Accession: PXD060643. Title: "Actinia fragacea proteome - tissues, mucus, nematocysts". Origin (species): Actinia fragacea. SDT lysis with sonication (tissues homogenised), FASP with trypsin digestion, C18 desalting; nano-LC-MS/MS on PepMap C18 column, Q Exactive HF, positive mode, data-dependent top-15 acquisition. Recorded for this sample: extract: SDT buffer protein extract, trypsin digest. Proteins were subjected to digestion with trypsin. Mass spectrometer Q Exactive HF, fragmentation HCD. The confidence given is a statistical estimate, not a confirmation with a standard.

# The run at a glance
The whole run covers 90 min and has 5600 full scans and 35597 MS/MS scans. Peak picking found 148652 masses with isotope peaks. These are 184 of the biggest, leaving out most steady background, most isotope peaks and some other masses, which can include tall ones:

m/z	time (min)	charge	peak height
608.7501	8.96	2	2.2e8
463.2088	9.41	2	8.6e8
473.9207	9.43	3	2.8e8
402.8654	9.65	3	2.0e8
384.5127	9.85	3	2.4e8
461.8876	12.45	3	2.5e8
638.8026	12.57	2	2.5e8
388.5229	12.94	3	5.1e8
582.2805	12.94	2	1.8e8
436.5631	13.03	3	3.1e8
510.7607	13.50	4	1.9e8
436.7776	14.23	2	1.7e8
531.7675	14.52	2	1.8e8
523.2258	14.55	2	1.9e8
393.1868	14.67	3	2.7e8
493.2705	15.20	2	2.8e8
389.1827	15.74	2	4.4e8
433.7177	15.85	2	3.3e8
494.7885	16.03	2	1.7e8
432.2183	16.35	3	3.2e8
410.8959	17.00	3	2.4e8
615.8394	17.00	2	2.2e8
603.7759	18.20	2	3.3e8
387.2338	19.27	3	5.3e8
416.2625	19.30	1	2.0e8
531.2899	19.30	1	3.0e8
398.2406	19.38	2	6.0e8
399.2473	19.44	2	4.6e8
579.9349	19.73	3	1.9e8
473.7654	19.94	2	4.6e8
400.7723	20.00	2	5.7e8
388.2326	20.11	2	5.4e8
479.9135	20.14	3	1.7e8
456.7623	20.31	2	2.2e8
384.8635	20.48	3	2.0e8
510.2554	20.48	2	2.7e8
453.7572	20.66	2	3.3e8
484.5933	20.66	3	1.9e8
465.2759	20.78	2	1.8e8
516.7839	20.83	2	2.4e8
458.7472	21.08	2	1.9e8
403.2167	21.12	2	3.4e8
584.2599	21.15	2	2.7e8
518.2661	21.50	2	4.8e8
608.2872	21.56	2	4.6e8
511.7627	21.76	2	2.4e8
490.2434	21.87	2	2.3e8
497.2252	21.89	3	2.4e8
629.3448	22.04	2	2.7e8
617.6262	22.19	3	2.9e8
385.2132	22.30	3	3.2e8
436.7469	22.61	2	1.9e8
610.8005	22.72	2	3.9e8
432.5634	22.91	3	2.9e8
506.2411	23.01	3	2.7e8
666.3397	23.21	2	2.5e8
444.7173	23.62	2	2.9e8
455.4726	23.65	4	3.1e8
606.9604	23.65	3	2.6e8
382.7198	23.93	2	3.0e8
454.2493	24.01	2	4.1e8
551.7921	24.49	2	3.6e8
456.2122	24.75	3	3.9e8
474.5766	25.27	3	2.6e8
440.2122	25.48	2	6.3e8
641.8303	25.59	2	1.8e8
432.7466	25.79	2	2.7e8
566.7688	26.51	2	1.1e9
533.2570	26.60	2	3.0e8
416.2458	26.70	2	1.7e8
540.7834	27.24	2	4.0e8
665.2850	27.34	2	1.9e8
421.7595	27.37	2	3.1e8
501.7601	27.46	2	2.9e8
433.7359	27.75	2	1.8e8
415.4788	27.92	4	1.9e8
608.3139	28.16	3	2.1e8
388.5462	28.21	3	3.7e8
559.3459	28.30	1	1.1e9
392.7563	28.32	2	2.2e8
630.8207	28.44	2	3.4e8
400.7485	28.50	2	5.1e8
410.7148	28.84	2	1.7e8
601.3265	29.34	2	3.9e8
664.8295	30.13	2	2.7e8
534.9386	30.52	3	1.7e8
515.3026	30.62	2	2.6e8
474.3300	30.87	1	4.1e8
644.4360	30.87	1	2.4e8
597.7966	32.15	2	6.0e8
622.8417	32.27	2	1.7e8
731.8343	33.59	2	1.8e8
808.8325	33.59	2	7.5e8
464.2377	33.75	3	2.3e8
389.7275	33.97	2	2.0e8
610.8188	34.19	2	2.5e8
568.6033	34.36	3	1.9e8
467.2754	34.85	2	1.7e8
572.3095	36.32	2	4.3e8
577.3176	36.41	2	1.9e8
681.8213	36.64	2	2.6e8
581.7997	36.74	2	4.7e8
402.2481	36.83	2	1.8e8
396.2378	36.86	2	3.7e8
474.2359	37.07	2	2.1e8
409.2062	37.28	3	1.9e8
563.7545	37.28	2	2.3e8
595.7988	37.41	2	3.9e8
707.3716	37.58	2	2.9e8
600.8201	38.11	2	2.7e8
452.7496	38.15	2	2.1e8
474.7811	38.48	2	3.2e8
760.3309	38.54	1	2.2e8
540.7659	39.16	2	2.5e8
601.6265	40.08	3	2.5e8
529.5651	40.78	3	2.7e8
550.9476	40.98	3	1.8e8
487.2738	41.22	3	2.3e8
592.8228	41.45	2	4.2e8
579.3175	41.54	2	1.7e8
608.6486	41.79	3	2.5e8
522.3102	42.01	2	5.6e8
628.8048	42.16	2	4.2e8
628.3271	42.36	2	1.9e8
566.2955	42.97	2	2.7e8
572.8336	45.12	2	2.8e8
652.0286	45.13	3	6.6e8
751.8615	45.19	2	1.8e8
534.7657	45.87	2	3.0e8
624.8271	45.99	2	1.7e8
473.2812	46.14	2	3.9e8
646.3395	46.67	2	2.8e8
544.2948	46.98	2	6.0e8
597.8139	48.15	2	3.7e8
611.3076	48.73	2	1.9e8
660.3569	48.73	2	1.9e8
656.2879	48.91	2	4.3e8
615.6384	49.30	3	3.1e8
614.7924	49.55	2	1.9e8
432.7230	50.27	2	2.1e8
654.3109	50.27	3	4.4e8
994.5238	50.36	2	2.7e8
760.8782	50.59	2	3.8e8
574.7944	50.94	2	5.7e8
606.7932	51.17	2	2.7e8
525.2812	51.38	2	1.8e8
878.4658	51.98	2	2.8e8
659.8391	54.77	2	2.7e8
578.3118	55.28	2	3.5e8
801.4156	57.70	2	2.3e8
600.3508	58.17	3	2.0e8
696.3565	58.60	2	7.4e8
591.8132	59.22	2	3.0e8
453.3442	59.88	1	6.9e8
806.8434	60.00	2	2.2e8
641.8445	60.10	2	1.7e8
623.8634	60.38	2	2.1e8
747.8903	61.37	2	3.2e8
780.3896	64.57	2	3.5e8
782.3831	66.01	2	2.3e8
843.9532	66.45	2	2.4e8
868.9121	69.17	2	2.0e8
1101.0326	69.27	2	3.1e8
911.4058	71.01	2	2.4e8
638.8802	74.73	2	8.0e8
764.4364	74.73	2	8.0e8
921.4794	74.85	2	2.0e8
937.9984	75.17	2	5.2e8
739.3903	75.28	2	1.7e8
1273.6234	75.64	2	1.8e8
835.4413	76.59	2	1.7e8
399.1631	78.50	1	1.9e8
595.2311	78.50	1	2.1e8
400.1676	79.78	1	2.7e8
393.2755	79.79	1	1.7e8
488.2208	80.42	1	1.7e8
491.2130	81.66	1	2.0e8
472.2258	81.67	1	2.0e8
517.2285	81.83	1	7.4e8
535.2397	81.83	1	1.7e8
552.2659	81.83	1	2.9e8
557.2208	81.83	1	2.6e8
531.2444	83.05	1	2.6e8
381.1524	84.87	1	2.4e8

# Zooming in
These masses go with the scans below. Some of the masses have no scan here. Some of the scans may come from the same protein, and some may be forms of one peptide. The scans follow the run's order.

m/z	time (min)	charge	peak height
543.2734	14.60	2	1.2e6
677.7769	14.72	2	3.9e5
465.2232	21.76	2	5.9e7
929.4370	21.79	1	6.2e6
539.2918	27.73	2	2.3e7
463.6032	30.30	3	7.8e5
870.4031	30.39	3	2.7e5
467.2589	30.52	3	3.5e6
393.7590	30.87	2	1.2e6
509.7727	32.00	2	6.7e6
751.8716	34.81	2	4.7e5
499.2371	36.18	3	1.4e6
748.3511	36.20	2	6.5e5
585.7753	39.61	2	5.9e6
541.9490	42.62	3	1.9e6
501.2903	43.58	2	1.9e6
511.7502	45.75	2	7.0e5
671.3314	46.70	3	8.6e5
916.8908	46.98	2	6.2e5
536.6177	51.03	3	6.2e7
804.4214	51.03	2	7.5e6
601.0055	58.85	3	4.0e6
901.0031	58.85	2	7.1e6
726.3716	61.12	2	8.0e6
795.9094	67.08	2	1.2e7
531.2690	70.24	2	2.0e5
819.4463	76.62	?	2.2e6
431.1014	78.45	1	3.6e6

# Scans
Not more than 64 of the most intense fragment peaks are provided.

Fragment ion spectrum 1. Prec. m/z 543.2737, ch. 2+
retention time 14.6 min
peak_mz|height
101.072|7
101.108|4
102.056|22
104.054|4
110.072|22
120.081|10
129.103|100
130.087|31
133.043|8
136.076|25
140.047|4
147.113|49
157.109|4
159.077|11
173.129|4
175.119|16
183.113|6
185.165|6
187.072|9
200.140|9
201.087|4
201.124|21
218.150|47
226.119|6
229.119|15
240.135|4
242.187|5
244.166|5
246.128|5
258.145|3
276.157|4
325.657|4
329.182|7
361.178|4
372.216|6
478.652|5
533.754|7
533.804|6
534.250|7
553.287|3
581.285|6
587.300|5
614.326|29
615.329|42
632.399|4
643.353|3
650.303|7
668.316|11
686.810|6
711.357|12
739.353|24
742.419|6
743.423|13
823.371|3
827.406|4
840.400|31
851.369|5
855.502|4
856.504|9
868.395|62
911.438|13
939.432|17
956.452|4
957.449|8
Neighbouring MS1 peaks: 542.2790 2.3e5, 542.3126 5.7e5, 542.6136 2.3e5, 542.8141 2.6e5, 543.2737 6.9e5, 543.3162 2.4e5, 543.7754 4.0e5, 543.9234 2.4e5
Peak identities: 129.103 (y1-H2O+); 868.395 (b8+); 147.113 (y1+); 218.150 (y2+); 130.087 (y1-NH3+); 840.400 (a8+); 136.076 (imm Y); 739.353 (b7+); 102.056 (imm E); 201.124 (y2-NH3+); 939.432 (b9+); 911.438 (a9+); 711.357 (a7+); 159.077 (int. SA); 668.316 (b6+); 120.081 (imm F); 200.140 (y2-H2O+); 329.182 (y3-H2O+); 650.303 (b6-H2O+); 581.285 (b5+); 851.369 (b8-NH3+); 201.087 (int. AE); 361.178 (b7-H2O++); 101.108 (imm K); 325.657 (b6-H2O++); 553.287 (a5+)
Assignment: RGYGFSAEAK (prob. 99%)
Source protein: Transgelin-3-like (LOC116290246, A0A6P8H9H3, Actinia tenebrosa)

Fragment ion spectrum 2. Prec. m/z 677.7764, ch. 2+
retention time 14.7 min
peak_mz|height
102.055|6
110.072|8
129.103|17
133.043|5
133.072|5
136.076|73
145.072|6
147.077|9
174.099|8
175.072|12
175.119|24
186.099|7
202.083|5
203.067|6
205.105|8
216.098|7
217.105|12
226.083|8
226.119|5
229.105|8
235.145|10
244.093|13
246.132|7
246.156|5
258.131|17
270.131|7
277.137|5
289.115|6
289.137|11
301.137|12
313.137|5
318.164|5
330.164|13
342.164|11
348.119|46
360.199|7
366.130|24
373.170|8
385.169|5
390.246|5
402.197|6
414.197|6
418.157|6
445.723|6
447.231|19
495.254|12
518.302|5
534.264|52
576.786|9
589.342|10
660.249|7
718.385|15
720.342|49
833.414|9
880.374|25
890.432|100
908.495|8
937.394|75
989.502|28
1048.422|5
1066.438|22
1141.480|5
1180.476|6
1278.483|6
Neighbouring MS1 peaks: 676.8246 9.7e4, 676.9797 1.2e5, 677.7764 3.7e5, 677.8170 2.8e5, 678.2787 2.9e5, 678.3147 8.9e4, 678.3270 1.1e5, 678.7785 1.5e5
Peak identities: 937.394 (y8+); 534.264 (y5+); 720.342 (y6+); 880.374 (y7+); 175.119 (y1+); 1066.438 (y9+); 447.231 (y4+); 175.072 (b2+); 147.077 (a2+); 360.199 (y3+); 1180.476 (y10+); 289.115 (b3+); 418.157 (b4+); 102.055 (imm E); 1048.422 (y9-H2O+); 246.156 (y2+); 133.043 (imm C(cam))
Assignment: SSNEGC[Carbamidomethyl]WSSNAR (prob. 99%)
Source protein: Methionine--tRNA ligase, cytoplasmic (LOC116307821, A0A6P8J327, Actinia tenebrosa)

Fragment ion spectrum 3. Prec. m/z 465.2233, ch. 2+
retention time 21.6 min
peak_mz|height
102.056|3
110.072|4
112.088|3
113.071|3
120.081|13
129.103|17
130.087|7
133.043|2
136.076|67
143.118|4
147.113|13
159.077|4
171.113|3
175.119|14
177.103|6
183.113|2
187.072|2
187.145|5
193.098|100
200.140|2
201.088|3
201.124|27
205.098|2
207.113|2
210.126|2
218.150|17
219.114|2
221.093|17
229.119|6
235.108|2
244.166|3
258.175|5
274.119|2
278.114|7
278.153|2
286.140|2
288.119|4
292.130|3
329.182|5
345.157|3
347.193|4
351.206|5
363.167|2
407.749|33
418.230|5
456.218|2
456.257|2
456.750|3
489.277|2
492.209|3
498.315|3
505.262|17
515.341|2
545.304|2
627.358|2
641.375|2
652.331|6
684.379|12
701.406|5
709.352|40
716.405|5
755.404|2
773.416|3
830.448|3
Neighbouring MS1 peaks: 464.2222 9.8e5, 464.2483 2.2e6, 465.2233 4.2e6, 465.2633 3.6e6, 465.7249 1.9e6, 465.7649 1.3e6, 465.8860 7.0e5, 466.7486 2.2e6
Peak identities: 193.098 (a2+); 136.076 (imm Y); 709.352 (y7+); 201.124 (y2-NH3+); 505.262 (y5+); 221.093 (b2+); 129.103 (y1-H2O+); 218.150 (y2+); 147.113 (y1+); 120.081 (imm F); 278.114 (b3+); 130.087 (y1-NH3+); 652.331 (y6+); 177.103 (int. GF-CO); 329.182 (y3-H2O+); 418.230 (y4+); 347.193 (y3+); 288.119 (int. SAE); 159.077 (int. SA); 102.056 (imm E); 292.130 (int. GFS); 201.088 (int. AE); 363.167 (int. GFSA); 274.119 (int. GFS-H2O); 200.140 (y2-H2O+); 205.098 (int. GF); 207.113 (int. FS-CO); 235.108 (int. FS); 456.218 (precursor-H2O++)
Assignment: GYGFSAEAK (prob. 99%)
Source protein: Transgelin-3-like (LOC116290246, A0A6P8H9H3, Actinia tenebrosa)

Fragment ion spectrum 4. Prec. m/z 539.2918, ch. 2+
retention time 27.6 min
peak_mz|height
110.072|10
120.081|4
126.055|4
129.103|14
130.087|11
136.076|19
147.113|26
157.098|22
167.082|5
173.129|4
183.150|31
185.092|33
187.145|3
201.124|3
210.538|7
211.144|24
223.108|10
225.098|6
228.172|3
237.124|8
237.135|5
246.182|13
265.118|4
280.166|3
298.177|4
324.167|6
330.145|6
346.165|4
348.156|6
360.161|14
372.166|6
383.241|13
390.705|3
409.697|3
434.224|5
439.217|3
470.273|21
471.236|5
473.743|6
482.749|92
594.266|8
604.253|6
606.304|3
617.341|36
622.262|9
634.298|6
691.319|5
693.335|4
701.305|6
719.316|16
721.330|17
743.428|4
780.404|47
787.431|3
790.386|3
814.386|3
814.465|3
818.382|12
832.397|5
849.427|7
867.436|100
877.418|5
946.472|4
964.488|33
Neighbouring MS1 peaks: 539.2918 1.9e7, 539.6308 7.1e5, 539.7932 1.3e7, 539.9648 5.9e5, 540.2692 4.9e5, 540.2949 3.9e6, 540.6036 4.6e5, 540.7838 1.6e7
Peak identities: no assignments
Assignment: none found

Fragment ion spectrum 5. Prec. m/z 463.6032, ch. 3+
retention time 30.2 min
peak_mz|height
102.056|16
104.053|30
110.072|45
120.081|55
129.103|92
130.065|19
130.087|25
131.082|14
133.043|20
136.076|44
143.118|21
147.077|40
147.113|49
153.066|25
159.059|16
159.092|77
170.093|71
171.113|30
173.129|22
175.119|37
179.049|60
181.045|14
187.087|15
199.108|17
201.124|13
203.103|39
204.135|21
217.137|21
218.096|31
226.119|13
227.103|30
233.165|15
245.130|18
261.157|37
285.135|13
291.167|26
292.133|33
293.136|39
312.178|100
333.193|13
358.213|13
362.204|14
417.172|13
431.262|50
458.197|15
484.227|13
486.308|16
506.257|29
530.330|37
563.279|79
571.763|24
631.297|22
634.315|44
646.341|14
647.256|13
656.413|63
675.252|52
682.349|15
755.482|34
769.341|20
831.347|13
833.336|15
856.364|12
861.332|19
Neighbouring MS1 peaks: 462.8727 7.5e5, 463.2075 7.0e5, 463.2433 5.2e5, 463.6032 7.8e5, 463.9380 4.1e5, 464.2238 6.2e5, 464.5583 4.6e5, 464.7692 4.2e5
Peak identities: 129.103 (y1-H2O+); 563.279 (y7+); 656.413 (b6+); 120.081 (imm F); 147.113 (y1+); 634.315 (y8+); 755.482 (b7+); 506.257 (y6+); 291.167 (y3+); 130.087 (y1-NH3+); 204.135 (y2+); 486.308 (b4+); 362.204 (y4+); 358.213 (int. PFI)
Assignment: KPFIIGVAGGSASGK (prob. 99%)
Source protein: uridine/cytidine kinase (LOC116288210, A0A6P8H5Y1, Actinia tenebrosa)
Likely also present: DRADC[Carbamidomethyl]GWVGINK (3+, m/z 464.22): 261.157 (y2+); 431.262 (y4+); 458.197 (b4+); 530.330 (y5+); 675.252 (b6+); 861.332 (b7+)

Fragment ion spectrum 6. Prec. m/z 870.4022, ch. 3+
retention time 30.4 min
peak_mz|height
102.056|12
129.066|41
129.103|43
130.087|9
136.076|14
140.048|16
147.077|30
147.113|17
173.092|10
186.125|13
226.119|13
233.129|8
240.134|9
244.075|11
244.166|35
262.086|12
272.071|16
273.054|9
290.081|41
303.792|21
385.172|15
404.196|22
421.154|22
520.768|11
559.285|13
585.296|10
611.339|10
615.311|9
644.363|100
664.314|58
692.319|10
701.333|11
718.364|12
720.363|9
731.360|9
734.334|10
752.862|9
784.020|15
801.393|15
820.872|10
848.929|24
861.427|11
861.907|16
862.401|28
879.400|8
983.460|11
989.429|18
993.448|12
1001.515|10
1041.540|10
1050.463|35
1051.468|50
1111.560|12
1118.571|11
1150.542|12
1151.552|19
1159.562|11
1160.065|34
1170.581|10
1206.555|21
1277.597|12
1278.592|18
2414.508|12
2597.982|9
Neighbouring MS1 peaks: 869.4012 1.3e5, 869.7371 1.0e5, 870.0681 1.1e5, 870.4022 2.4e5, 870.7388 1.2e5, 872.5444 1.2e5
Peak identities: 664.314 (y5+); 1051.468 (y9+ iso1); 129.103 (y1-H2O+); 290.081 (b2+); 244.166 (y2+); 1050.463 (y9+); 1160.065 (y23++ iso1); 421.154 (int. PYC[Carbamidomethyl]); 404.196 (y3+); 1206.555 (y11+); 989.429 (b10-H2O+); 1278.592 (y12+ iso1); 147.113 (y1+); 272.071 (b2-H2O+); 136.076 (imm Y); 1150.542 (y23-H2O++); 262.086 (a2+); 102.056 (a1+); 993.448 (y8+); 1277.597 (y12+); 983.460 (y19++); 1159.562 (y23++); 820.872 (y16-NH3++); 692.319 (b14-H2O++); 240.134 (int. PAA); 130.087 (y1-NH3+); 879.400 (y7+)
Assignment: EC[Carbamidomethyl]PAALHGNGPPQ[Deamidated]AGVGNSQPYC[Carbamidomethyl]PK picked at isotope +2 (prob. 50%) / EC[Carbamidomethyl]PAALHGN[Deamidated]GPPQAGVGNSQPYC[Carbamidomethyl]PK picked at isotope +2 (prob. 30%) / EC[Carbamidomethyl]PAALHGNGPPQAGVGNSQPYC[Carbamidomethyl]PK picked at isotope +3 (prob. 10%)
Either deamidation, or the instrument picked a heavier isotope.
Source protein: Optineurin-like isoform X1 (LOC116301237, A0A6P8IH05, Actinia tenebrosa)

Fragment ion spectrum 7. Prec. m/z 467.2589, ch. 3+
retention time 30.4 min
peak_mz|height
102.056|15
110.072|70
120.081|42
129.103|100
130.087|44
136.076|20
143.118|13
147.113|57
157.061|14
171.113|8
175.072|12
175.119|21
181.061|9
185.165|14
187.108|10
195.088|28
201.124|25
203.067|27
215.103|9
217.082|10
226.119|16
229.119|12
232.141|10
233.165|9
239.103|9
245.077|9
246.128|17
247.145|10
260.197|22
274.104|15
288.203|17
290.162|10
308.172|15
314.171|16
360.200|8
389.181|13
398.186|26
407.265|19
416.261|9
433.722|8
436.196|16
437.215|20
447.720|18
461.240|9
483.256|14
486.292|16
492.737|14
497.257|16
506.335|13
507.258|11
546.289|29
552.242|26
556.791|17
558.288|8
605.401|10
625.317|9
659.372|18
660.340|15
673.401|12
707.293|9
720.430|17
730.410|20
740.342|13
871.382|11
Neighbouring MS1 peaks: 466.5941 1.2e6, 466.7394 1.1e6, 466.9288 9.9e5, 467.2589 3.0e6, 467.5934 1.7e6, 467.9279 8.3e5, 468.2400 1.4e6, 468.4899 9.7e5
Peak identities: 129.103 (y1-H2O+); 110.072 (imm H); 147.113 (y1+); 130.087 (y1-NH3+); 120.081 (imm F); 195.088 (b2+); 552.242 (b5+); 398.186 (b7++); 260.197 (y2+); 437.215 (b4+); 407.265 (y3+); 447.720 (b8++); 720.430 (y6+); 314.171 (int. DVV); 497.257 (b9++); 102.056 (imm E); 308.172 (b3+); 506.335 (y4+); 389.181 (b7-H2O++); 290.162 (b3-H2O+); 605.401 (y5+); 461.240 (int. DVVF)
Assignment: HGLEDKDVVFIK (prob. 99%)
Source protein: Deoxynucleoside triphosphate triphosphohydrolase SAMHD1-like (LOC116299490, A0A6P8IA25, Actinia tenebrosa)
Likely also present: AKDVSGVEVLMDQHQGR (4+, m/z 467.99): 175.119 (y1+); 232.141 (y2+); 360.200 (y3+); 558.288 (b6+); 625.317 (y5+); 740.342 (y6+); 871.382 (y7+)

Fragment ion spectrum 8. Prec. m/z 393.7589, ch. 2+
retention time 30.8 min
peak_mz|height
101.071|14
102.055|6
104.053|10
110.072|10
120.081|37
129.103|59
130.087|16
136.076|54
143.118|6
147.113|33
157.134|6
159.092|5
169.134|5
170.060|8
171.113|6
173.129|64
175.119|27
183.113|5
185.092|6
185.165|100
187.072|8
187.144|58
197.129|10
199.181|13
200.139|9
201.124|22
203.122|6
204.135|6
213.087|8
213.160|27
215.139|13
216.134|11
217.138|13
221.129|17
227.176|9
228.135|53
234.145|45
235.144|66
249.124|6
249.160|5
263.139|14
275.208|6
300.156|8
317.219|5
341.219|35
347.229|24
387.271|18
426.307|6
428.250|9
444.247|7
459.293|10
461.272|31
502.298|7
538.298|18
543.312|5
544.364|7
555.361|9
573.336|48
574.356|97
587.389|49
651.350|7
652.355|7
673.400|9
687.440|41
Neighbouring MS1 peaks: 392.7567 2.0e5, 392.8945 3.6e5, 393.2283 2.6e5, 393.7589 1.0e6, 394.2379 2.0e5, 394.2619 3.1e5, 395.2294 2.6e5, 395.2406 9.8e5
Peak identities: 185.165 (a2+); 574.356 (y5+); 129.103 (y1-H2O+); 234.145 (y2+); 687.440 (y6+); 341.219 (int. LLN); 147.113 (y1+); 461.272 (y4+); 213.160 (b2+); 347.229 (y3+); 130.087 (y1-NH3+); 216.134 (y2-H2O+); 428.250 (int. LNIS); 444.247 (y4-NH3+)
Assignment: VLLNISK (prob. 95%)
Source protein: Methionine--tRNA ligase, cytoplasmic (LOC116307821, A0A6P8J327, Actinia tenebrosa)

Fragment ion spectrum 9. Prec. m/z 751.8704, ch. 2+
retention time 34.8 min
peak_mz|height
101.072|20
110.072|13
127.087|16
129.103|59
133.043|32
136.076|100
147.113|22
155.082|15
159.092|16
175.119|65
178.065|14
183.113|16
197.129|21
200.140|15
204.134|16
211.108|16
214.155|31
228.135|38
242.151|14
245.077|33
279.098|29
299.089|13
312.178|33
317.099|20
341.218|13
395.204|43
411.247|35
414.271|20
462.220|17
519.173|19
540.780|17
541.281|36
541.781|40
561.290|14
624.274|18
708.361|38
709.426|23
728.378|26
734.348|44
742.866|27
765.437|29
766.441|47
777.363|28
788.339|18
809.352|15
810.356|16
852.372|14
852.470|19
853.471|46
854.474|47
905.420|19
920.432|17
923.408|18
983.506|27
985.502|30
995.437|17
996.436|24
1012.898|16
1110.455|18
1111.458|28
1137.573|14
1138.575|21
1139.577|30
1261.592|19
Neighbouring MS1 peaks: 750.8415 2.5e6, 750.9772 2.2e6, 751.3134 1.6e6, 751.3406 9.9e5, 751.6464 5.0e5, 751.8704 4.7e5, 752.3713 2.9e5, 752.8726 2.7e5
Peak identities: 129.103 (y1-H2O+); 708.361 (b6-H2O+); 214.155 (a2+); 777.363 (y7+); 742.866 (precursor-H2O++); 147.113 (y1+); 101.072 (a1+); 905.420 (y8+); 1261.592 (y11+); 462.220 (y4+); 204.134 (y2+); 242.151 (b2+); 561.290 (y5+)
Assignment: QLENLQSEVEEGK (prob. 99%)
Source protein: Optineurin-like isoform X1 (LOC116301237, A0A6P8IH05, Actinia tenebrosa)

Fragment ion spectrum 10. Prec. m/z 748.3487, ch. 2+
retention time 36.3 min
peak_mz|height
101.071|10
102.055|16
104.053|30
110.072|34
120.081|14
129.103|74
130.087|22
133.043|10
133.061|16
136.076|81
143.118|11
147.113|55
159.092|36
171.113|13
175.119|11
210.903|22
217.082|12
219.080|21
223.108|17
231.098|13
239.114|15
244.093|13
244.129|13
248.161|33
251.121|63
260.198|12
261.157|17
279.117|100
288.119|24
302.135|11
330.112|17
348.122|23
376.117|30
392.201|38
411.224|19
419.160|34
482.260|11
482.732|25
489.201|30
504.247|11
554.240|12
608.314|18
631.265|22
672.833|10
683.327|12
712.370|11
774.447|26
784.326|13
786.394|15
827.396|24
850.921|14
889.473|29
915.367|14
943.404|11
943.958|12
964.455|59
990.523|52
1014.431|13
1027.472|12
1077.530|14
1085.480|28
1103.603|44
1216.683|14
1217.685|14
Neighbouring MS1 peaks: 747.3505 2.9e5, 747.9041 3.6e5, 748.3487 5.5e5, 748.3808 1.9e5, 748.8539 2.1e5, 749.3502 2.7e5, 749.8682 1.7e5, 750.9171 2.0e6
Peak identities: 136.076 (imm Y); 129.103 (y1-H2O+); 964.455 (y8+); 147.113 (y1+); 419.160 (b4+); 110.072 (imm H); 248.161 (y2+); 104.053 (imm M); 1085.480 (b10+); 482.732 (y8++); 827.396 (y7+); 288.119 (int. SEA); 348.122 (b3+); 130.087 (y1-NH3+); 219.080 (b2+); 411.224 (y3+); 330.112 (b3-H2O+); 102.055 (imm E); 915.367 (b8+); 1077.530 (y9+); 784.326 (b7+); 1014.431 (b9+); 482.260 (y4+); 712.370 (y6+)
Assignment: MSEAIHDMVAYTK (prob. 99%)
Source protein: a variant or close relative of Deoxynucleoside triphosphate triphosphohydrolase SAMHD1-like (LOC116299490, A0A6P8IA25, Actinia tenebrosa)

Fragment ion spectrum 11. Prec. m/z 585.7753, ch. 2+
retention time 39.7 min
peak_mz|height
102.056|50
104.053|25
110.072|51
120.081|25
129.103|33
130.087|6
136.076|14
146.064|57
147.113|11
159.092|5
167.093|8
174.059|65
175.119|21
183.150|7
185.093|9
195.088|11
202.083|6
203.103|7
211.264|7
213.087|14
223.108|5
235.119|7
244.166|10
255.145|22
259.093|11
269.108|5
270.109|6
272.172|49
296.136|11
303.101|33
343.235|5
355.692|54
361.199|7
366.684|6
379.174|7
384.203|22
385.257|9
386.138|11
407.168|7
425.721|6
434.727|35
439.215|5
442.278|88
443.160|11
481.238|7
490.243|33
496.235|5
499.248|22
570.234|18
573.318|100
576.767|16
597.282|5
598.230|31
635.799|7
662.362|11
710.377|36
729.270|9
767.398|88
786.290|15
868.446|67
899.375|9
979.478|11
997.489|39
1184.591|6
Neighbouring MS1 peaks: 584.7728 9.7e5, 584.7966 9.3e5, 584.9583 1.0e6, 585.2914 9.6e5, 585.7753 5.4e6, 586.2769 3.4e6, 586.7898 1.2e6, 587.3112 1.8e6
Peak identities: 573.318 (y5+); 767.398 (y7+); 442.278 (y4+); 868.446 (y8+); 174.059 (b1+); 146.064 (a1+); 355.692 (y6++); 110.072 (imm H); 102.056 (imm E); 272.172 (y2+); 997.489 (y9+); 710.377 (y6+); 434.727 (y8++); 303.101 (b2+); 490.243 (y9-H2O++); 598.230 (b5+); 104.053 (imm M); 255.145 (y2-NH3+); 384.203 (y7++); 499.248 (y9++); 175.119 (y1+); 570.234 (a5+); 576.767 (precursor-H2O++); 786.290 (b7+); 443.160 (b4-H2O+); 296.136 (int. TGH); 195.088 (int. GH); 979.478 (y9-H2O+); 386.138 (b3-H2O+); 899.375 (b8+); 385.257 (y3+); 729.270 (b6+); 167.093 (int. GH-CO); 425.721 (y8-H2O++); 269.108 (int. HM); 439.215 (int. HMGL)
Assignment: [Acetyl]-METGHMGLPR (prob. 99%)
Source protein: Catenin beta-like (LOC116295444, A0A6P8I2I0, Actinia tenebrosa)

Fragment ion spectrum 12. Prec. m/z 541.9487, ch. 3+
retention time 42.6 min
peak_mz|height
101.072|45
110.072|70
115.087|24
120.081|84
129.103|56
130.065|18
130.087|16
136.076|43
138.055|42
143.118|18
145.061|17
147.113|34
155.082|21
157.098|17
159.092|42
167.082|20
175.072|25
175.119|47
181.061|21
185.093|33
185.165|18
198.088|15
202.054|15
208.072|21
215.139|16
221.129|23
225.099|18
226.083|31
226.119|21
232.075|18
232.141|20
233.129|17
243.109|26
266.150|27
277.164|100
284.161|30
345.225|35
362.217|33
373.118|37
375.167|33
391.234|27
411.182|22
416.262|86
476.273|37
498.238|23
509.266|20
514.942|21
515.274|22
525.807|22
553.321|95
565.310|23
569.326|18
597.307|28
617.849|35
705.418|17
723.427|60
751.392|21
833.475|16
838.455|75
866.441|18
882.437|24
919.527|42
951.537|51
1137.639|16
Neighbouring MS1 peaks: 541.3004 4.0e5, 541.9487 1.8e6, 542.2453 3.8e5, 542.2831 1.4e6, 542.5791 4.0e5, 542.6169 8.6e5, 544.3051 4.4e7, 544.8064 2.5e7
Peak identities: 277.164 (y5++); 553.321 (y5+); 416.262 (y4+); 838.455 (y8+); 110.072 (imm H); 723.427 (y7+); 951.537 (y9+); 175.119 (y1+); 101.072 (a1+); 373.118 (b3-NH3+); 476.273 (y9++); 617.849 (y12++); 345.225 (y3+); 185.093 (int. PS); 362.217 (y7++); 226.083 (b2-NH3+); 284.161 (int. PSV); 266.150 (int. PSV-H2O); 243.109 (b2+); 525.807 (y10++); 232.141 (y2+); 167.082 (int. PS-H2O); 225.099 (b2-H2O+); 569.326 (y11++); 157.098 (int. PS-CO); 1137.639 (y11+)
Assignment: QNM[Oxidation]PSVIDGIHALGR (prob. 99%)
Source protein: Transgelin-3-like (LOC116290246, A0A6P8H9H3, Actinia tenebrosa)

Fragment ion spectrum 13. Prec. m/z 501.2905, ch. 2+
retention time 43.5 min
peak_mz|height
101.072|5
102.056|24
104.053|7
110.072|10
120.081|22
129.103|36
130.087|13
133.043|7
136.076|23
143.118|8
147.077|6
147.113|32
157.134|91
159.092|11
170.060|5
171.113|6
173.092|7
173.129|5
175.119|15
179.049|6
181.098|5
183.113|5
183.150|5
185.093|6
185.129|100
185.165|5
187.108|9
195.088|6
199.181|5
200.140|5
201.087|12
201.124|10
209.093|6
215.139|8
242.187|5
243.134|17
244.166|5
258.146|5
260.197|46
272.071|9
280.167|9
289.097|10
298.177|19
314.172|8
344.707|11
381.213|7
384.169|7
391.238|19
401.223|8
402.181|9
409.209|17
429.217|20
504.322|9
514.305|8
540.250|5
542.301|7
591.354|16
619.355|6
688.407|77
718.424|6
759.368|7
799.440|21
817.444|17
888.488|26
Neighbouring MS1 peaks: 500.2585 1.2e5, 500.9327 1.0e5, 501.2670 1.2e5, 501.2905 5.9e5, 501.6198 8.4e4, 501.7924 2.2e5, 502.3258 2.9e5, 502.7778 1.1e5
Peak identities: 185.129 (b2+); 157.134 (a2+); 688.407 (y6+); 260.197 (y2+); 129.103 (y1-H2O+); 147.113 (y1+); 888.488 (y8+); 102.056 (imm E); 799.440 (y7-H2O+); 429.217 (int. PSLM); 298.177 (int. PSL); 391.238 (y3+); 817.444 (y7+); 591.354 (y5+); 130.087 (y1-NH3+); 201.087 (int. AE); 344.707 (y6++); 201.124 (int. SL); 504.322 (y4+); 280.167 (int. PSL-H2O); 314.172 (b3+); 542.301 (int. PSLML); 104.053 (imm M); 173.092 (int. AE-CO); 185.093 (int. PS); 173.129 (int. SL-CO); 183.113 (int. SL-H2O); 242.187 (y2-H2O+)
Assignment: LAEPSLMLK (prob. 99%)
Source protein: Catenin beta-like (LOC116295444, A0A6P8I2I0, Actinia tenebrosa)

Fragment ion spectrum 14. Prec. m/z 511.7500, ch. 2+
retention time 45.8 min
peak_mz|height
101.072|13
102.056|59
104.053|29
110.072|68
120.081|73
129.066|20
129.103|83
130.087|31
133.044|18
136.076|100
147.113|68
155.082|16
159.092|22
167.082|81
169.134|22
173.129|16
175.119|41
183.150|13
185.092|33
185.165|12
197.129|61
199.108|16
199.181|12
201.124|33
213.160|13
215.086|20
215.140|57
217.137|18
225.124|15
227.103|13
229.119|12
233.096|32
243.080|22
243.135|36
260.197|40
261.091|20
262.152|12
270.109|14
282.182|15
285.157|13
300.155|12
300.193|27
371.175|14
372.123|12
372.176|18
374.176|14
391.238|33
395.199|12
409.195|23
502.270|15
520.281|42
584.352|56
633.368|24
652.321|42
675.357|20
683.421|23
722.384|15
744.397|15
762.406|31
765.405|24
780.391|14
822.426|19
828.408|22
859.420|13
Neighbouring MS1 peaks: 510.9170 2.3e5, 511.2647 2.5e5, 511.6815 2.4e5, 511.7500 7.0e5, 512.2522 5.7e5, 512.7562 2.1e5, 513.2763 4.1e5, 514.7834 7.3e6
Peak identities: 129.103 (y1-H2O+); 147.113 (y1+); 102.056 (a1+); 520.281 (y4+); 260.197 (y2+); 391.238 (y3+); 233.096 (a2+); 762.406 (y6+); 130.087 (y1-NH3+); 104.053 (imm M); 633.368 (y5+); 243.080 (b2-H2O+); 261.091 (b2+); 372.176 (int. EIE); 744.397 (y6-H2O+); 502.270 (y4-H2O+); 374.176 (int. MEI); 372.123 (b3-H2O+)
Assignment: EMEIEMLK (prob. 99%)
Source protein: Optineurin-like isoform X1 (LOC116301237, A0A6P8IH05, Actinia tenebrosa)

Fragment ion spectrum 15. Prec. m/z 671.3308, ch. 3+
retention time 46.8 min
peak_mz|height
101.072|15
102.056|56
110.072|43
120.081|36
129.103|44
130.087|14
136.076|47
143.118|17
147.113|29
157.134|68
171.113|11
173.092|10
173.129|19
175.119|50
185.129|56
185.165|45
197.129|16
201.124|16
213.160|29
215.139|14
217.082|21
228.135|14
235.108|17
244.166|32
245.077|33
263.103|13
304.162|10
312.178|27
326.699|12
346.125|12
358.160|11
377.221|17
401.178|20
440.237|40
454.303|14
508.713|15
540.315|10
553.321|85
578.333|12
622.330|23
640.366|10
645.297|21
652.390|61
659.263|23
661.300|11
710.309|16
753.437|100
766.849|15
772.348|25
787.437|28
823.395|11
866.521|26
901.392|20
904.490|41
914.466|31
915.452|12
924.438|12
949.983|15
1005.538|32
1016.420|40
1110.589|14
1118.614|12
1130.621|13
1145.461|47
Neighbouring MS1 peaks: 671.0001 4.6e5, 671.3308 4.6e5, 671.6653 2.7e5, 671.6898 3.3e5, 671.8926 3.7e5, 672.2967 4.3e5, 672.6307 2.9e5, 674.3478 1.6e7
Peak identities: no assignments
Assignment: unassigned

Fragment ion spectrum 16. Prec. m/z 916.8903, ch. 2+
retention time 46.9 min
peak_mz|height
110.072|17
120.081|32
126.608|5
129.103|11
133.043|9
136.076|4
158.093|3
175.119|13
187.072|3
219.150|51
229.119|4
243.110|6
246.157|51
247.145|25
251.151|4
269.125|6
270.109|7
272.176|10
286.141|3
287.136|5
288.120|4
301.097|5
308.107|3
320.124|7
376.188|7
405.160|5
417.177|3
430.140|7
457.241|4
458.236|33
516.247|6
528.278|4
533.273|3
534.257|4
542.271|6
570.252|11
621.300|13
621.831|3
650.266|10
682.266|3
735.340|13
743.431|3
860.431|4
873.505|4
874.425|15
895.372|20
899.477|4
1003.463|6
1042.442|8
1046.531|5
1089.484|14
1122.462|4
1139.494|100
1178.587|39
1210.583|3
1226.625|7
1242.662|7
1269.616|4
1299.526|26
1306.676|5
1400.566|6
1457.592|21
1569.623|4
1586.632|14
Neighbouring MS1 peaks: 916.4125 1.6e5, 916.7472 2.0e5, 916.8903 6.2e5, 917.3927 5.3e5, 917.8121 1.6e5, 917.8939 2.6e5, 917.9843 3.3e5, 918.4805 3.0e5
Peak identities: 1139.494 (y9+); 219.150 (a2+); 246.157 (y2+); 458.236 (y4+); 120.081 (imm F); 1299.526 (y10+); 247.145 (b2+); 1457.592 (y12+); 895.372 (y7+); 1586.632 (y13+); 175.119 (y1+); 735.340 (y6+); 621.300 (y5+); 570.252 (y9++); 650.266 (y10++); 133.043 (imm C(cam)); 1042.442 (y8+); 270.109 (int. EGT-H2O); 376.188 (b3+); 1400.566 (y11+); 516.247 (b5-H2O+); 405.160 (int. C[Carbamidomethyl]PF); 1569.623 (b13-H2O+); 288.120 (int. EGT); 229.119 (int. VE); 534.257 (b5+); 1122.462 (y9-NH3+); 136.076 (imm Y); 286.141 (int. VEG); 682.266 (int. PFC[Carbamidomethyl]NY); 308.107 (int. FC[Carbamidomethyl]); 187.072 (int. EG); 158.093 (y1-NH3+)
Assignment: FVEGTC[Carbamidomethyl]PFC[Carbamidomethyl]NYPDAR (prob. 99%)
Source protein: Methionine--tRNA ligase, cytoplasmic (LOC116307821, A0A6P8J327, Actinia tenebrosa)

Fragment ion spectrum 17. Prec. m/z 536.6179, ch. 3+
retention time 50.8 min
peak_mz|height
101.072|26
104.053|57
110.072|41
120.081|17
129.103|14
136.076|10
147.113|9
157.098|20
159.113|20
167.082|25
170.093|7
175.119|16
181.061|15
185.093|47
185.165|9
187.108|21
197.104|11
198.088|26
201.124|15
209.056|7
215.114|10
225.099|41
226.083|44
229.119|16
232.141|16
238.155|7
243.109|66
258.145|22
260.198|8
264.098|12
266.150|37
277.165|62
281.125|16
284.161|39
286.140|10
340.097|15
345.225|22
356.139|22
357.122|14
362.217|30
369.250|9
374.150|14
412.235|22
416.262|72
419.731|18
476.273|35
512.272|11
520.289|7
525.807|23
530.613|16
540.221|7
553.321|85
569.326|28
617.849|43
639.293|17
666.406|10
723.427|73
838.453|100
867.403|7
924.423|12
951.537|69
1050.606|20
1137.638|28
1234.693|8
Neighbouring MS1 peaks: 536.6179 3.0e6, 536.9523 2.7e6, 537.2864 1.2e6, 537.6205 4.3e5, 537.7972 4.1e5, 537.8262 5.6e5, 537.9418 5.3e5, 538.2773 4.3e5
Against scan 12, the neutral mass is about 15.99 Da lighter. Recurring here: scan 12's y7++, y8+, y9+, y9++, y10++, y11+, y11++ and y12++.
Peak identities: 838.453 (y8+); 553.321 (y5+); 723.427 (y7+); 416.262 (y4+); 951.537 (y9+); 243.109 (b2+); 277.165 (y5++); 104.053 (imm M); 185.093 (int. PS); 226.083 (b2-NH3+); 617.849 (y12++); 225.099 (b2-H2O+); 110.072 (imm H); 284.161 (int. PSV); 266.150 (int. PSV-H2O); 476.273 (y9++); 362.217 (y7++); 569.326 (y11++); 1137.638 (y11+); 101.072 (a1+); 167.082 (int. PS-H2O); 525.807 (y10++); 345.225 (y3+); 412.235 (y12+++); 356.139 (b3-H2O+); 187.108 (int. SV); 1050.606 (y10+); 157.098 (int. PS-CO); 159.113 (int. SV-CO); 419.731 (y8++); 639.293 (b6-H2O+); 232.141 (y2+); 175.119 (y1+); 530.613 (precursor-H2O+++); 229.119 (int. ID); 201.124 (int. ID-CO); 374.150 (b3+); 357.122 (b3-NH3+); 924.423 (b9-H2O+); 512.272 (int. PSVID); 666.406 (y6+); 215.114 (a2+); 286.140 (int. IDG); 1234.693 (y12+); 867.403 (b8-H2O+); 540.221 (b5-H2O+)
Assignment: QNMPSVIDGIHALGR (prob. 99%)
Source protein: Transgelin-3-like (LOC116290246, A0A6P8H9H3, Actinia tenebrosa)

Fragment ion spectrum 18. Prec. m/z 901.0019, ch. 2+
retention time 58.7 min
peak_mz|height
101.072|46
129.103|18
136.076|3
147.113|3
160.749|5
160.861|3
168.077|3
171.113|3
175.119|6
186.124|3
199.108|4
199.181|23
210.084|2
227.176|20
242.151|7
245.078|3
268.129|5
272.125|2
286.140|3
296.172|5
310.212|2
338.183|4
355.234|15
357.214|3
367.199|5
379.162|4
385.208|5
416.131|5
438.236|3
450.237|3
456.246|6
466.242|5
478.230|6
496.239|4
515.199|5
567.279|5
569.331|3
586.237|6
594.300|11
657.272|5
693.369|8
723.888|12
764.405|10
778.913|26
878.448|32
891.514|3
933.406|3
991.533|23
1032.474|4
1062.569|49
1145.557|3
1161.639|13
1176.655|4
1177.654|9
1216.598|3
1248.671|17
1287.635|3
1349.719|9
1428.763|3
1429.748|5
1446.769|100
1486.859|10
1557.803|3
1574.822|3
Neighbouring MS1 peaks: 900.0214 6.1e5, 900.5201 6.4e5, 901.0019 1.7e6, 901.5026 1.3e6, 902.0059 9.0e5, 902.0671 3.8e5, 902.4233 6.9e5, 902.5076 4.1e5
Peak identities: 1446.769 (y13+); 1062.569 (y9+); 101.072 (imm Q); 878.448 (y7+); 778.913 (y14-H2O++); 199.181 (a2+); 991.533 (y8+); 227.176 (b2+); 1248.671 (y11+); 355.234 (b3+); 1161.639 (y10+); 723.888 (y13++); 594.300 (y4+); 764.405 (y6+); 1349.719 (y12+); 693.369 (y5+); 242.151 (int. LQ); 456.246 (int. PTSVA); 175.119 (y1+); 268.129 (int. PTS-H2O); 466.242 (y3+); 1429.748 (y13-NH3+); 385.208 (int. PTSV); 199.108 (int. PT); 338.183 (y2+); 569.331 (int. PTSVAI); 1428.763 (y13-H2O+); 171.113 (int. VA); 1557.803 (y14-NH3+); 286.140 (int. PTS); 1574.822 (y14+); 136.076 (imm Y)
Assignment: LLQPTSVAINAVQQYR (prob. 75%)

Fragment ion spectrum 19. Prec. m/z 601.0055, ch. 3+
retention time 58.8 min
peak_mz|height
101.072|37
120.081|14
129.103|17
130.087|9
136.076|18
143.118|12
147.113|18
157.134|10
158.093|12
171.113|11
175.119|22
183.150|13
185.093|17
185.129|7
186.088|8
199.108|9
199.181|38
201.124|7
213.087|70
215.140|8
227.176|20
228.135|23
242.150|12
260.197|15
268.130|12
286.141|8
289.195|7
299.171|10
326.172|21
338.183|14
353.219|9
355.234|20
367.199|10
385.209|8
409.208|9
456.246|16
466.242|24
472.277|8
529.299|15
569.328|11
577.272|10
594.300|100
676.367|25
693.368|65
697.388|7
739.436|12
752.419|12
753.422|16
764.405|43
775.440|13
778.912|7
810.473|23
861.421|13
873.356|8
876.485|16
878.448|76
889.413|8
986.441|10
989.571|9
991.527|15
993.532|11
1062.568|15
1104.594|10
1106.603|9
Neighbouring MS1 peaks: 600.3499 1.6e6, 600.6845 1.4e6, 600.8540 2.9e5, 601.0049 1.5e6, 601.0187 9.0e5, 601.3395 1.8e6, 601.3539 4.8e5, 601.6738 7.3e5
Peak identities: 594.300 (y4+); 878.448 (y7+); 693.368 (y5+); 764.405 (y6+); 199.181 (a2+); 101.072 (imm Q); 466.242 (y3+); 810.473 (b8+); 228.135 (int. IN); 175.119 (y1+); 227.176 (b2+); 355.234 (b3+); 136.076 (imm Y); 456.246 (int. PTSVA); 1062.568 (y9+); 991.527 (y8+); 338.183 (y2+); 861.421 (y7-NH3+); 158.093 (y1-NH3+); 268.130 (int. PTS-H2O); 739.436 (b7+); 143.118 (int. VA-CO); 242.150 (int. LQ); 171.113 (int. VA); 569.328 (int. PTSVAI); 577.272 (y4-NH3+); 157.134 (int. AI-CO); 299.171 (int. AIN); 199.108 (int. PT); 286.141 (int. PTS); 186.088 (int. NA); 385.209 (int. PTSV); 185.129 (int. AI); 778.912 (y14-H2O++)
Assignment: LLQPTSVAINAVQQYR (prob. 75%)

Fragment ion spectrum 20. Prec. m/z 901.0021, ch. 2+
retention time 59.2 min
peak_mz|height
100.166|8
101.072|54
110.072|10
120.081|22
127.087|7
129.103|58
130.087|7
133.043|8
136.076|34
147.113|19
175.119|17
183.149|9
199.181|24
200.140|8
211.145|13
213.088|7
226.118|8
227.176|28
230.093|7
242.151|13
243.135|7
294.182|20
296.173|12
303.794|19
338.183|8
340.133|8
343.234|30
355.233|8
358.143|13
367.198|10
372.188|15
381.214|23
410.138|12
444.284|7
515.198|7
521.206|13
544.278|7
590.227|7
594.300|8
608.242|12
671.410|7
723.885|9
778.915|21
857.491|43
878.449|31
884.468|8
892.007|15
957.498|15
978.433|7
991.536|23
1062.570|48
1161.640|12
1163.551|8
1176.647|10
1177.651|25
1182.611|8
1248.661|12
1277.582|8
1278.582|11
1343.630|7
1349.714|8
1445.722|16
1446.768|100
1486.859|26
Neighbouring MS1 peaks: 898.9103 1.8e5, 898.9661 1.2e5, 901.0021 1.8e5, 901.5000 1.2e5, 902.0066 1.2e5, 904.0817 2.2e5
Peak identities: 1446.768 (y13+); 101.072 (imm Q); 1062.570 (y9+); 136.076 (imm Y); 878.449 (y7+); 227.176 (b2+); 199.181 (a2+); 991.536 (y8+); 778.915 (y14-H2O++); 175.119 (y1+); 892.007 (precursor-H2O++); 1248.661 (y11+); 1161.640 (y10+); 723.885 (y13++); 1349.714 (y12+); 338.183 (y2+); 594.300 (y4+); 355.233 (b3+)
Assignment: LLQPTSVAINAVQQYR (prob. 75%)

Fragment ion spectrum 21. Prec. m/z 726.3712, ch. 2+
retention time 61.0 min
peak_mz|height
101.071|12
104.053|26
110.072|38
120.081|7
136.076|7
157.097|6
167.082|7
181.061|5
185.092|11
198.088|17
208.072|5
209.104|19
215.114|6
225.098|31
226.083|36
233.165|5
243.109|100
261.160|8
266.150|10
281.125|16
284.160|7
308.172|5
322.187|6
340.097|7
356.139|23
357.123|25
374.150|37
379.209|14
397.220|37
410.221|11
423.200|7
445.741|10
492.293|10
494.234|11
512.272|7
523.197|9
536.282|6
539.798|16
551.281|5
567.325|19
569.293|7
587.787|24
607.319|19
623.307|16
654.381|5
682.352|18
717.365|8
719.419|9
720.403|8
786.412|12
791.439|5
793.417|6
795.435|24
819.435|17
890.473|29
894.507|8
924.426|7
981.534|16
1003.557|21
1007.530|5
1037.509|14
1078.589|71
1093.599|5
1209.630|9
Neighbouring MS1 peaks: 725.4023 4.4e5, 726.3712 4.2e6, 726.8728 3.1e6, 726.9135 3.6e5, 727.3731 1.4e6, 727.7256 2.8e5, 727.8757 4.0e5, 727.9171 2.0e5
Relative to scan 17, the neutral mass is about 156.10 Da lighter. Shared peaks include that scan's b2+ and b3+. Shifted by that mass: that scan's y5+ to 397.220 (y4+ here), y7+ to 567.325 (y6+ here), y8+ to 682.352 (y7+ here), y9+ to 795.435 (y8+ here), y10+ to 894.507 (y9+ here).
Peak identities: 243.109 (b2+); 1078.589 (y11+); 110.072 (imm H); 374.150 (b3+); 397.220 (y4+); 226.083 (b2-NH3+); 225.098 (b2-H2O+); 104.053 (imm M); 357.123 (b3-NH3+); 795.435 (y8+); 587.787 (b11-H2O++); 356.139 (b3-H2O+); 209.104 (int. HA); 567.325 (y6+); 682.352 (y7+); 981.534 (y10+); 539.798 (y11++); 623.307 (b12-H2O++); 1037.509 (b10-H2O+); 379.209 (y4-H2O+); 101.071 (a1+); 185.092 (int. PS); 266.150 (int. PSV-H2O); 1209.630 (y12+); 894.507 (y9+); 717.365 (precursor-H2O++); 423.200 (int. DGIH); 569.293 (int. PSVIDG); 512.272 (int. PSVID); 924.426 (b9-H2O+); 167.082 (int. PS-H2O); 284.160 (int. PSV); 157.097 (int. PS-CO); 322.187 (int. IHA); 215.114 (a2+); 308.172 (int. GIH)
Assignment: QNMPSVIDGIHALG (prob. 99%)
Source protein: Transgelin-3-like (LOC116290246, A0A6P8H9H3, Actinia tenebrosa)

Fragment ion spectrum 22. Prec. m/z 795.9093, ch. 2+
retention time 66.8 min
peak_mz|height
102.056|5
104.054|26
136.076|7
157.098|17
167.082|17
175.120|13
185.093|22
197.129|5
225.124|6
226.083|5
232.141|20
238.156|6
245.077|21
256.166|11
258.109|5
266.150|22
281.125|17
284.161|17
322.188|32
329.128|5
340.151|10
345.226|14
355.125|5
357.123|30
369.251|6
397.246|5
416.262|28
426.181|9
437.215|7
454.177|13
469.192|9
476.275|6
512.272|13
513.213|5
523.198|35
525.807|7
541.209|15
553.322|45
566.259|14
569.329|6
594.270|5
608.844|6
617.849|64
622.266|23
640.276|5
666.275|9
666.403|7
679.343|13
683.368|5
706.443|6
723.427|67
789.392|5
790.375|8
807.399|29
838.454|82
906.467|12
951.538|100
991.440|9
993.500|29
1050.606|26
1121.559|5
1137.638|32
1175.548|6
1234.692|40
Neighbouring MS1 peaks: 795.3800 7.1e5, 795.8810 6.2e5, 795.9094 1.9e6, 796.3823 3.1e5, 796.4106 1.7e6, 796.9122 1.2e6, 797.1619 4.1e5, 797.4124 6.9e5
Relative to scan 17, the neutral mass is about 17.03 Da lighter. Recurring here: that scan's y9+, y9++, y10+, y10++, y11+, y11++, y12+ and y12++. Shifted by that mass: that scan's b2+ to 226.083, b3+ to 357.123.
Peak identities: 951.538 (y9+); 838.454 (y8+); 723.427 (y7+); 617.849 (y12++); 553.322 (y5+); 1234.692 (y12+); 523.198 (b5-H2O+); 322.188 (int. IHA); 1137.638 (y11+); 357.123 (b3+); 416.262 (y4+); 1050.606 (y10+); 104.054 (imm M); 622.266 (b6-H2O+); 185.093 (int. PS); 266.150 (int. PSV-H2O); 232.141 (y2+); 157.098 (int. PS-CO); 167.082 (int. PS-H2O); 284.161 (int. PSV); 541.209 (b5+); 345.226 (y3+); 512.272 (int. PSVID); 175.120 (y1+); 454.177 (b4+); 426.181 (a4+); 525.807 (y10++); 666.403 (y6+); 1175.548 (b11+); 476.275 (y9++); 569.329 (y11++); 608.844 (y12-H2O++); 397.246 (int. PSVI); 683.368 (y13++); 640.276 (b6+); 513.213 (a5+); 226.083 (b2+); 329.128 (a3+)
Assignment: [Gln->pyro-Glu]-QNMPSVIDGIHALGR (prob. 99%)
Source protein: Transgelin-3-like (LOC116290246, A0A6P8H9H3, Actinia tenebrosa)

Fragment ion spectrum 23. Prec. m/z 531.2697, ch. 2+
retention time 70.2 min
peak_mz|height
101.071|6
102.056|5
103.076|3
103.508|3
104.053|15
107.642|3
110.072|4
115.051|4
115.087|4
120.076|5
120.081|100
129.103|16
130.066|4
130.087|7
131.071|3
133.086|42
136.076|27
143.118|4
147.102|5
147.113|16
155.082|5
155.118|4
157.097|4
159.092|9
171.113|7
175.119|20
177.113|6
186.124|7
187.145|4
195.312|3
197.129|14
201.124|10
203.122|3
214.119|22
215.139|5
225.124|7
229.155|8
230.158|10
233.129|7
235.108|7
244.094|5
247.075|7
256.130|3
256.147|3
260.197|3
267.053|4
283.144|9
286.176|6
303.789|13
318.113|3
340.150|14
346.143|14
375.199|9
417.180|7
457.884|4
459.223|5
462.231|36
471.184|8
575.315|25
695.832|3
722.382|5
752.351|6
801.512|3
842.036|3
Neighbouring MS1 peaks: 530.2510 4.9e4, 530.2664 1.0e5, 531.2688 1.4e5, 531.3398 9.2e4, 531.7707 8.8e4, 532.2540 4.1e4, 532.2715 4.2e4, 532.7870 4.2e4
Peak identities: 120.081 (imm F); 462.231 (y4+); 575.315 (y5+); 175.119 (y1+); 340.150 (b3+); 197.129 (a2+); 375.199 (y3+); 225.124 (b2+); 101.071 (imm Q); 722.382 (y6+); 102.056 (imm E)
Assignment: [Gln->pyro-Glu]-QIDFLSAER (prob. 80%)
Source protein: Optineurin-like isoform X1 (LOC116301237, A0A6P8IH05, Actinia tenebrosa), if the peptide is right

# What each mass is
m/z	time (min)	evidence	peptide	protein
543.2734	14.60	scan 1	RGYGFSAEAK	Transgelin-3-like (A0A6P8H9H3)
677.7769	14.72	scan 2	SSNEGC[Carbamidomethyl]WSSNAR	Methionine--tRNA ligase, cytoplasmic (A0A6P8J327)
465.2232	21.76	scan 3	GYGFSAEAK	Transgelin-3-like (A0A6P8H9H3)
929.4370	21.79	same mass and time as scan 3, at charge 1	GYGFSAEAK	Transgelin-3-like (A0A6P8H9H3)
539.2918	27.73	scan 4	not assigned	-
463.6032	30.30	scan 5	KPFIIGVAGGSASGK	uridine/cytidine kinase (A0A6P8H5Y1)
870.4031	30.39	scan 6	EC[Carbamidomethyl]PAALHGNGPPQ[Deamidated]AGVGNSQPYC[Carbamidomethyl]PK picked at isotope +2 (uncertain)	Optineurin-like isoform X1 (A0A6P8IH05)
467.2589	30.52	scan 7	HGLEDKDVVFIK	Deoxynucleoside triphosphate triphosphohydrolase SAMHD1-like (A0A6P8IA25)
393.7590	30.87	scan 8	VLLNISK	Methionine--tRNA ligase, cytoplasmic (A0A6P8J327)
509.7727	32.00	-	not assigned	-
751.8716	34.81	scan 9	QLENLQSEVEEGK	Optineurin-like isoform X1 (A0A6P8IH05)
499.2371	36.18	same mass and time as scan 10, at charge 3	MSEAIHDMVAYTK	a variant or close relative of Deoxynucleoside triphosphate triphosphohydrolase SAMHD1-like (A0A6P8IA25)
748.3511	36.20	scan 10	MSEAIHDMVAYTK	a variant or close relative of Deoxynucleoside triphosphate triphosphohydrolase SAMHD1-like (A0A6P8IA25)
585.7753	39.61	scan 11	[Acetyl]-METGHMGLPR	Catenin beta-like (A0A6P8I2I0)
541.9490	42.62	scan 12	QNM[Oxidation]PSVIDGIHALGR	Transgelin-3-like (A0A6P8H9H3)
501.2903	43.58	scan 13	LAEPSLMLK	Catenin beta-like (A0A6P8I2I0)
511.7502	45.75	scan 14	EMEIEMLK	Optineurin-like isoform X1 (A0A6P8IH05)
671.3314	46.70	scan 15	not assigned	-
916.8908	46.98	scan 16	FVEGTC[Carbamidomethyl]PFC[Carbamidomethyl]NYPDAR	Methionine--tRNA ligase, cytoplasmic (A0A6P8J327)
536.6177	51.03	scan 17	QNMPSVIDGIHALGR	Transgelin-3-like (A0A6P8H9H3)
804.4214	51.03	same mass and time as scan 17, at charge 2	QNMPSVIDGIHALGR	Transgelin-3-like (A0A6P8H9H3)
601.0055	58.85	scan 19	LLQPTSVAINAVQQYR (uncertain)	-
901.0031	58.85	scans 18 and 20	LLQPTSVAINAVQQYR (uncertain)	-
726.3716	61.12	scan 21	QNMPSVIDGIHALG	Transgelin-3-like (A0A6P8H9H3)
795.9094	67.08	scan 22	[Gln->pyro-Glu]-QNMPSVIDGIHALGR	Transgelin-3-like (A0A6P8H9H3)
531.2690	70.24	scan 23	[Gln->pyro-Glu]-QIDFLSAER (uncertain)	Optineurin-like isoform X1 (A0A6P8IH05), if the peptide is right
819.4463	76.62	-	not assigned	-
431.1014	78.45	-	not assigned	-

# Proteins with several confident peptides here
- Scans 1, 3, 12, 17, 21 and 22: 4 peptides of Transgelin-3-like (LOC116290246, A0A6P8H9H3, Actinia tenebrosa). These scans cover residues 6-15 and 115-129 of its 167 residues.
- Scans 2, 8 and 16: 3 peptides of Methionine--tRNA ligase, cytoplasmic (LOC116307821, A0A6P8J327, Actinia tenebrosa). These scans cover residues 447-461, 515-526 and 754-760 of its 890 residues.
- Scans 6, 9 and 14: 3 peptides of Optineurin-like isoform X1 (LOC116301237, A0A6P8IH05, Actinia tenebrosa). These scans cover residues 364-371, 487-499 and 827-851 of its 873 residues. Scan 23 may belong here too.
- Scans 7 and 10: 2 peptides of Deoxynucleoside triphosphate triphosphohydrolase SAMHD1-like (LOC116299490, A0A6P8IA25, Actinia tenebrosa) or of its close relatives.
- Scans 11 and 13: 2 peptides of Catenin beta-like (LOC116295444, A0A6P8I2I0, Actinia tenebrosa). These scans cover residues 1-10 and 115-123 of its 746 residues.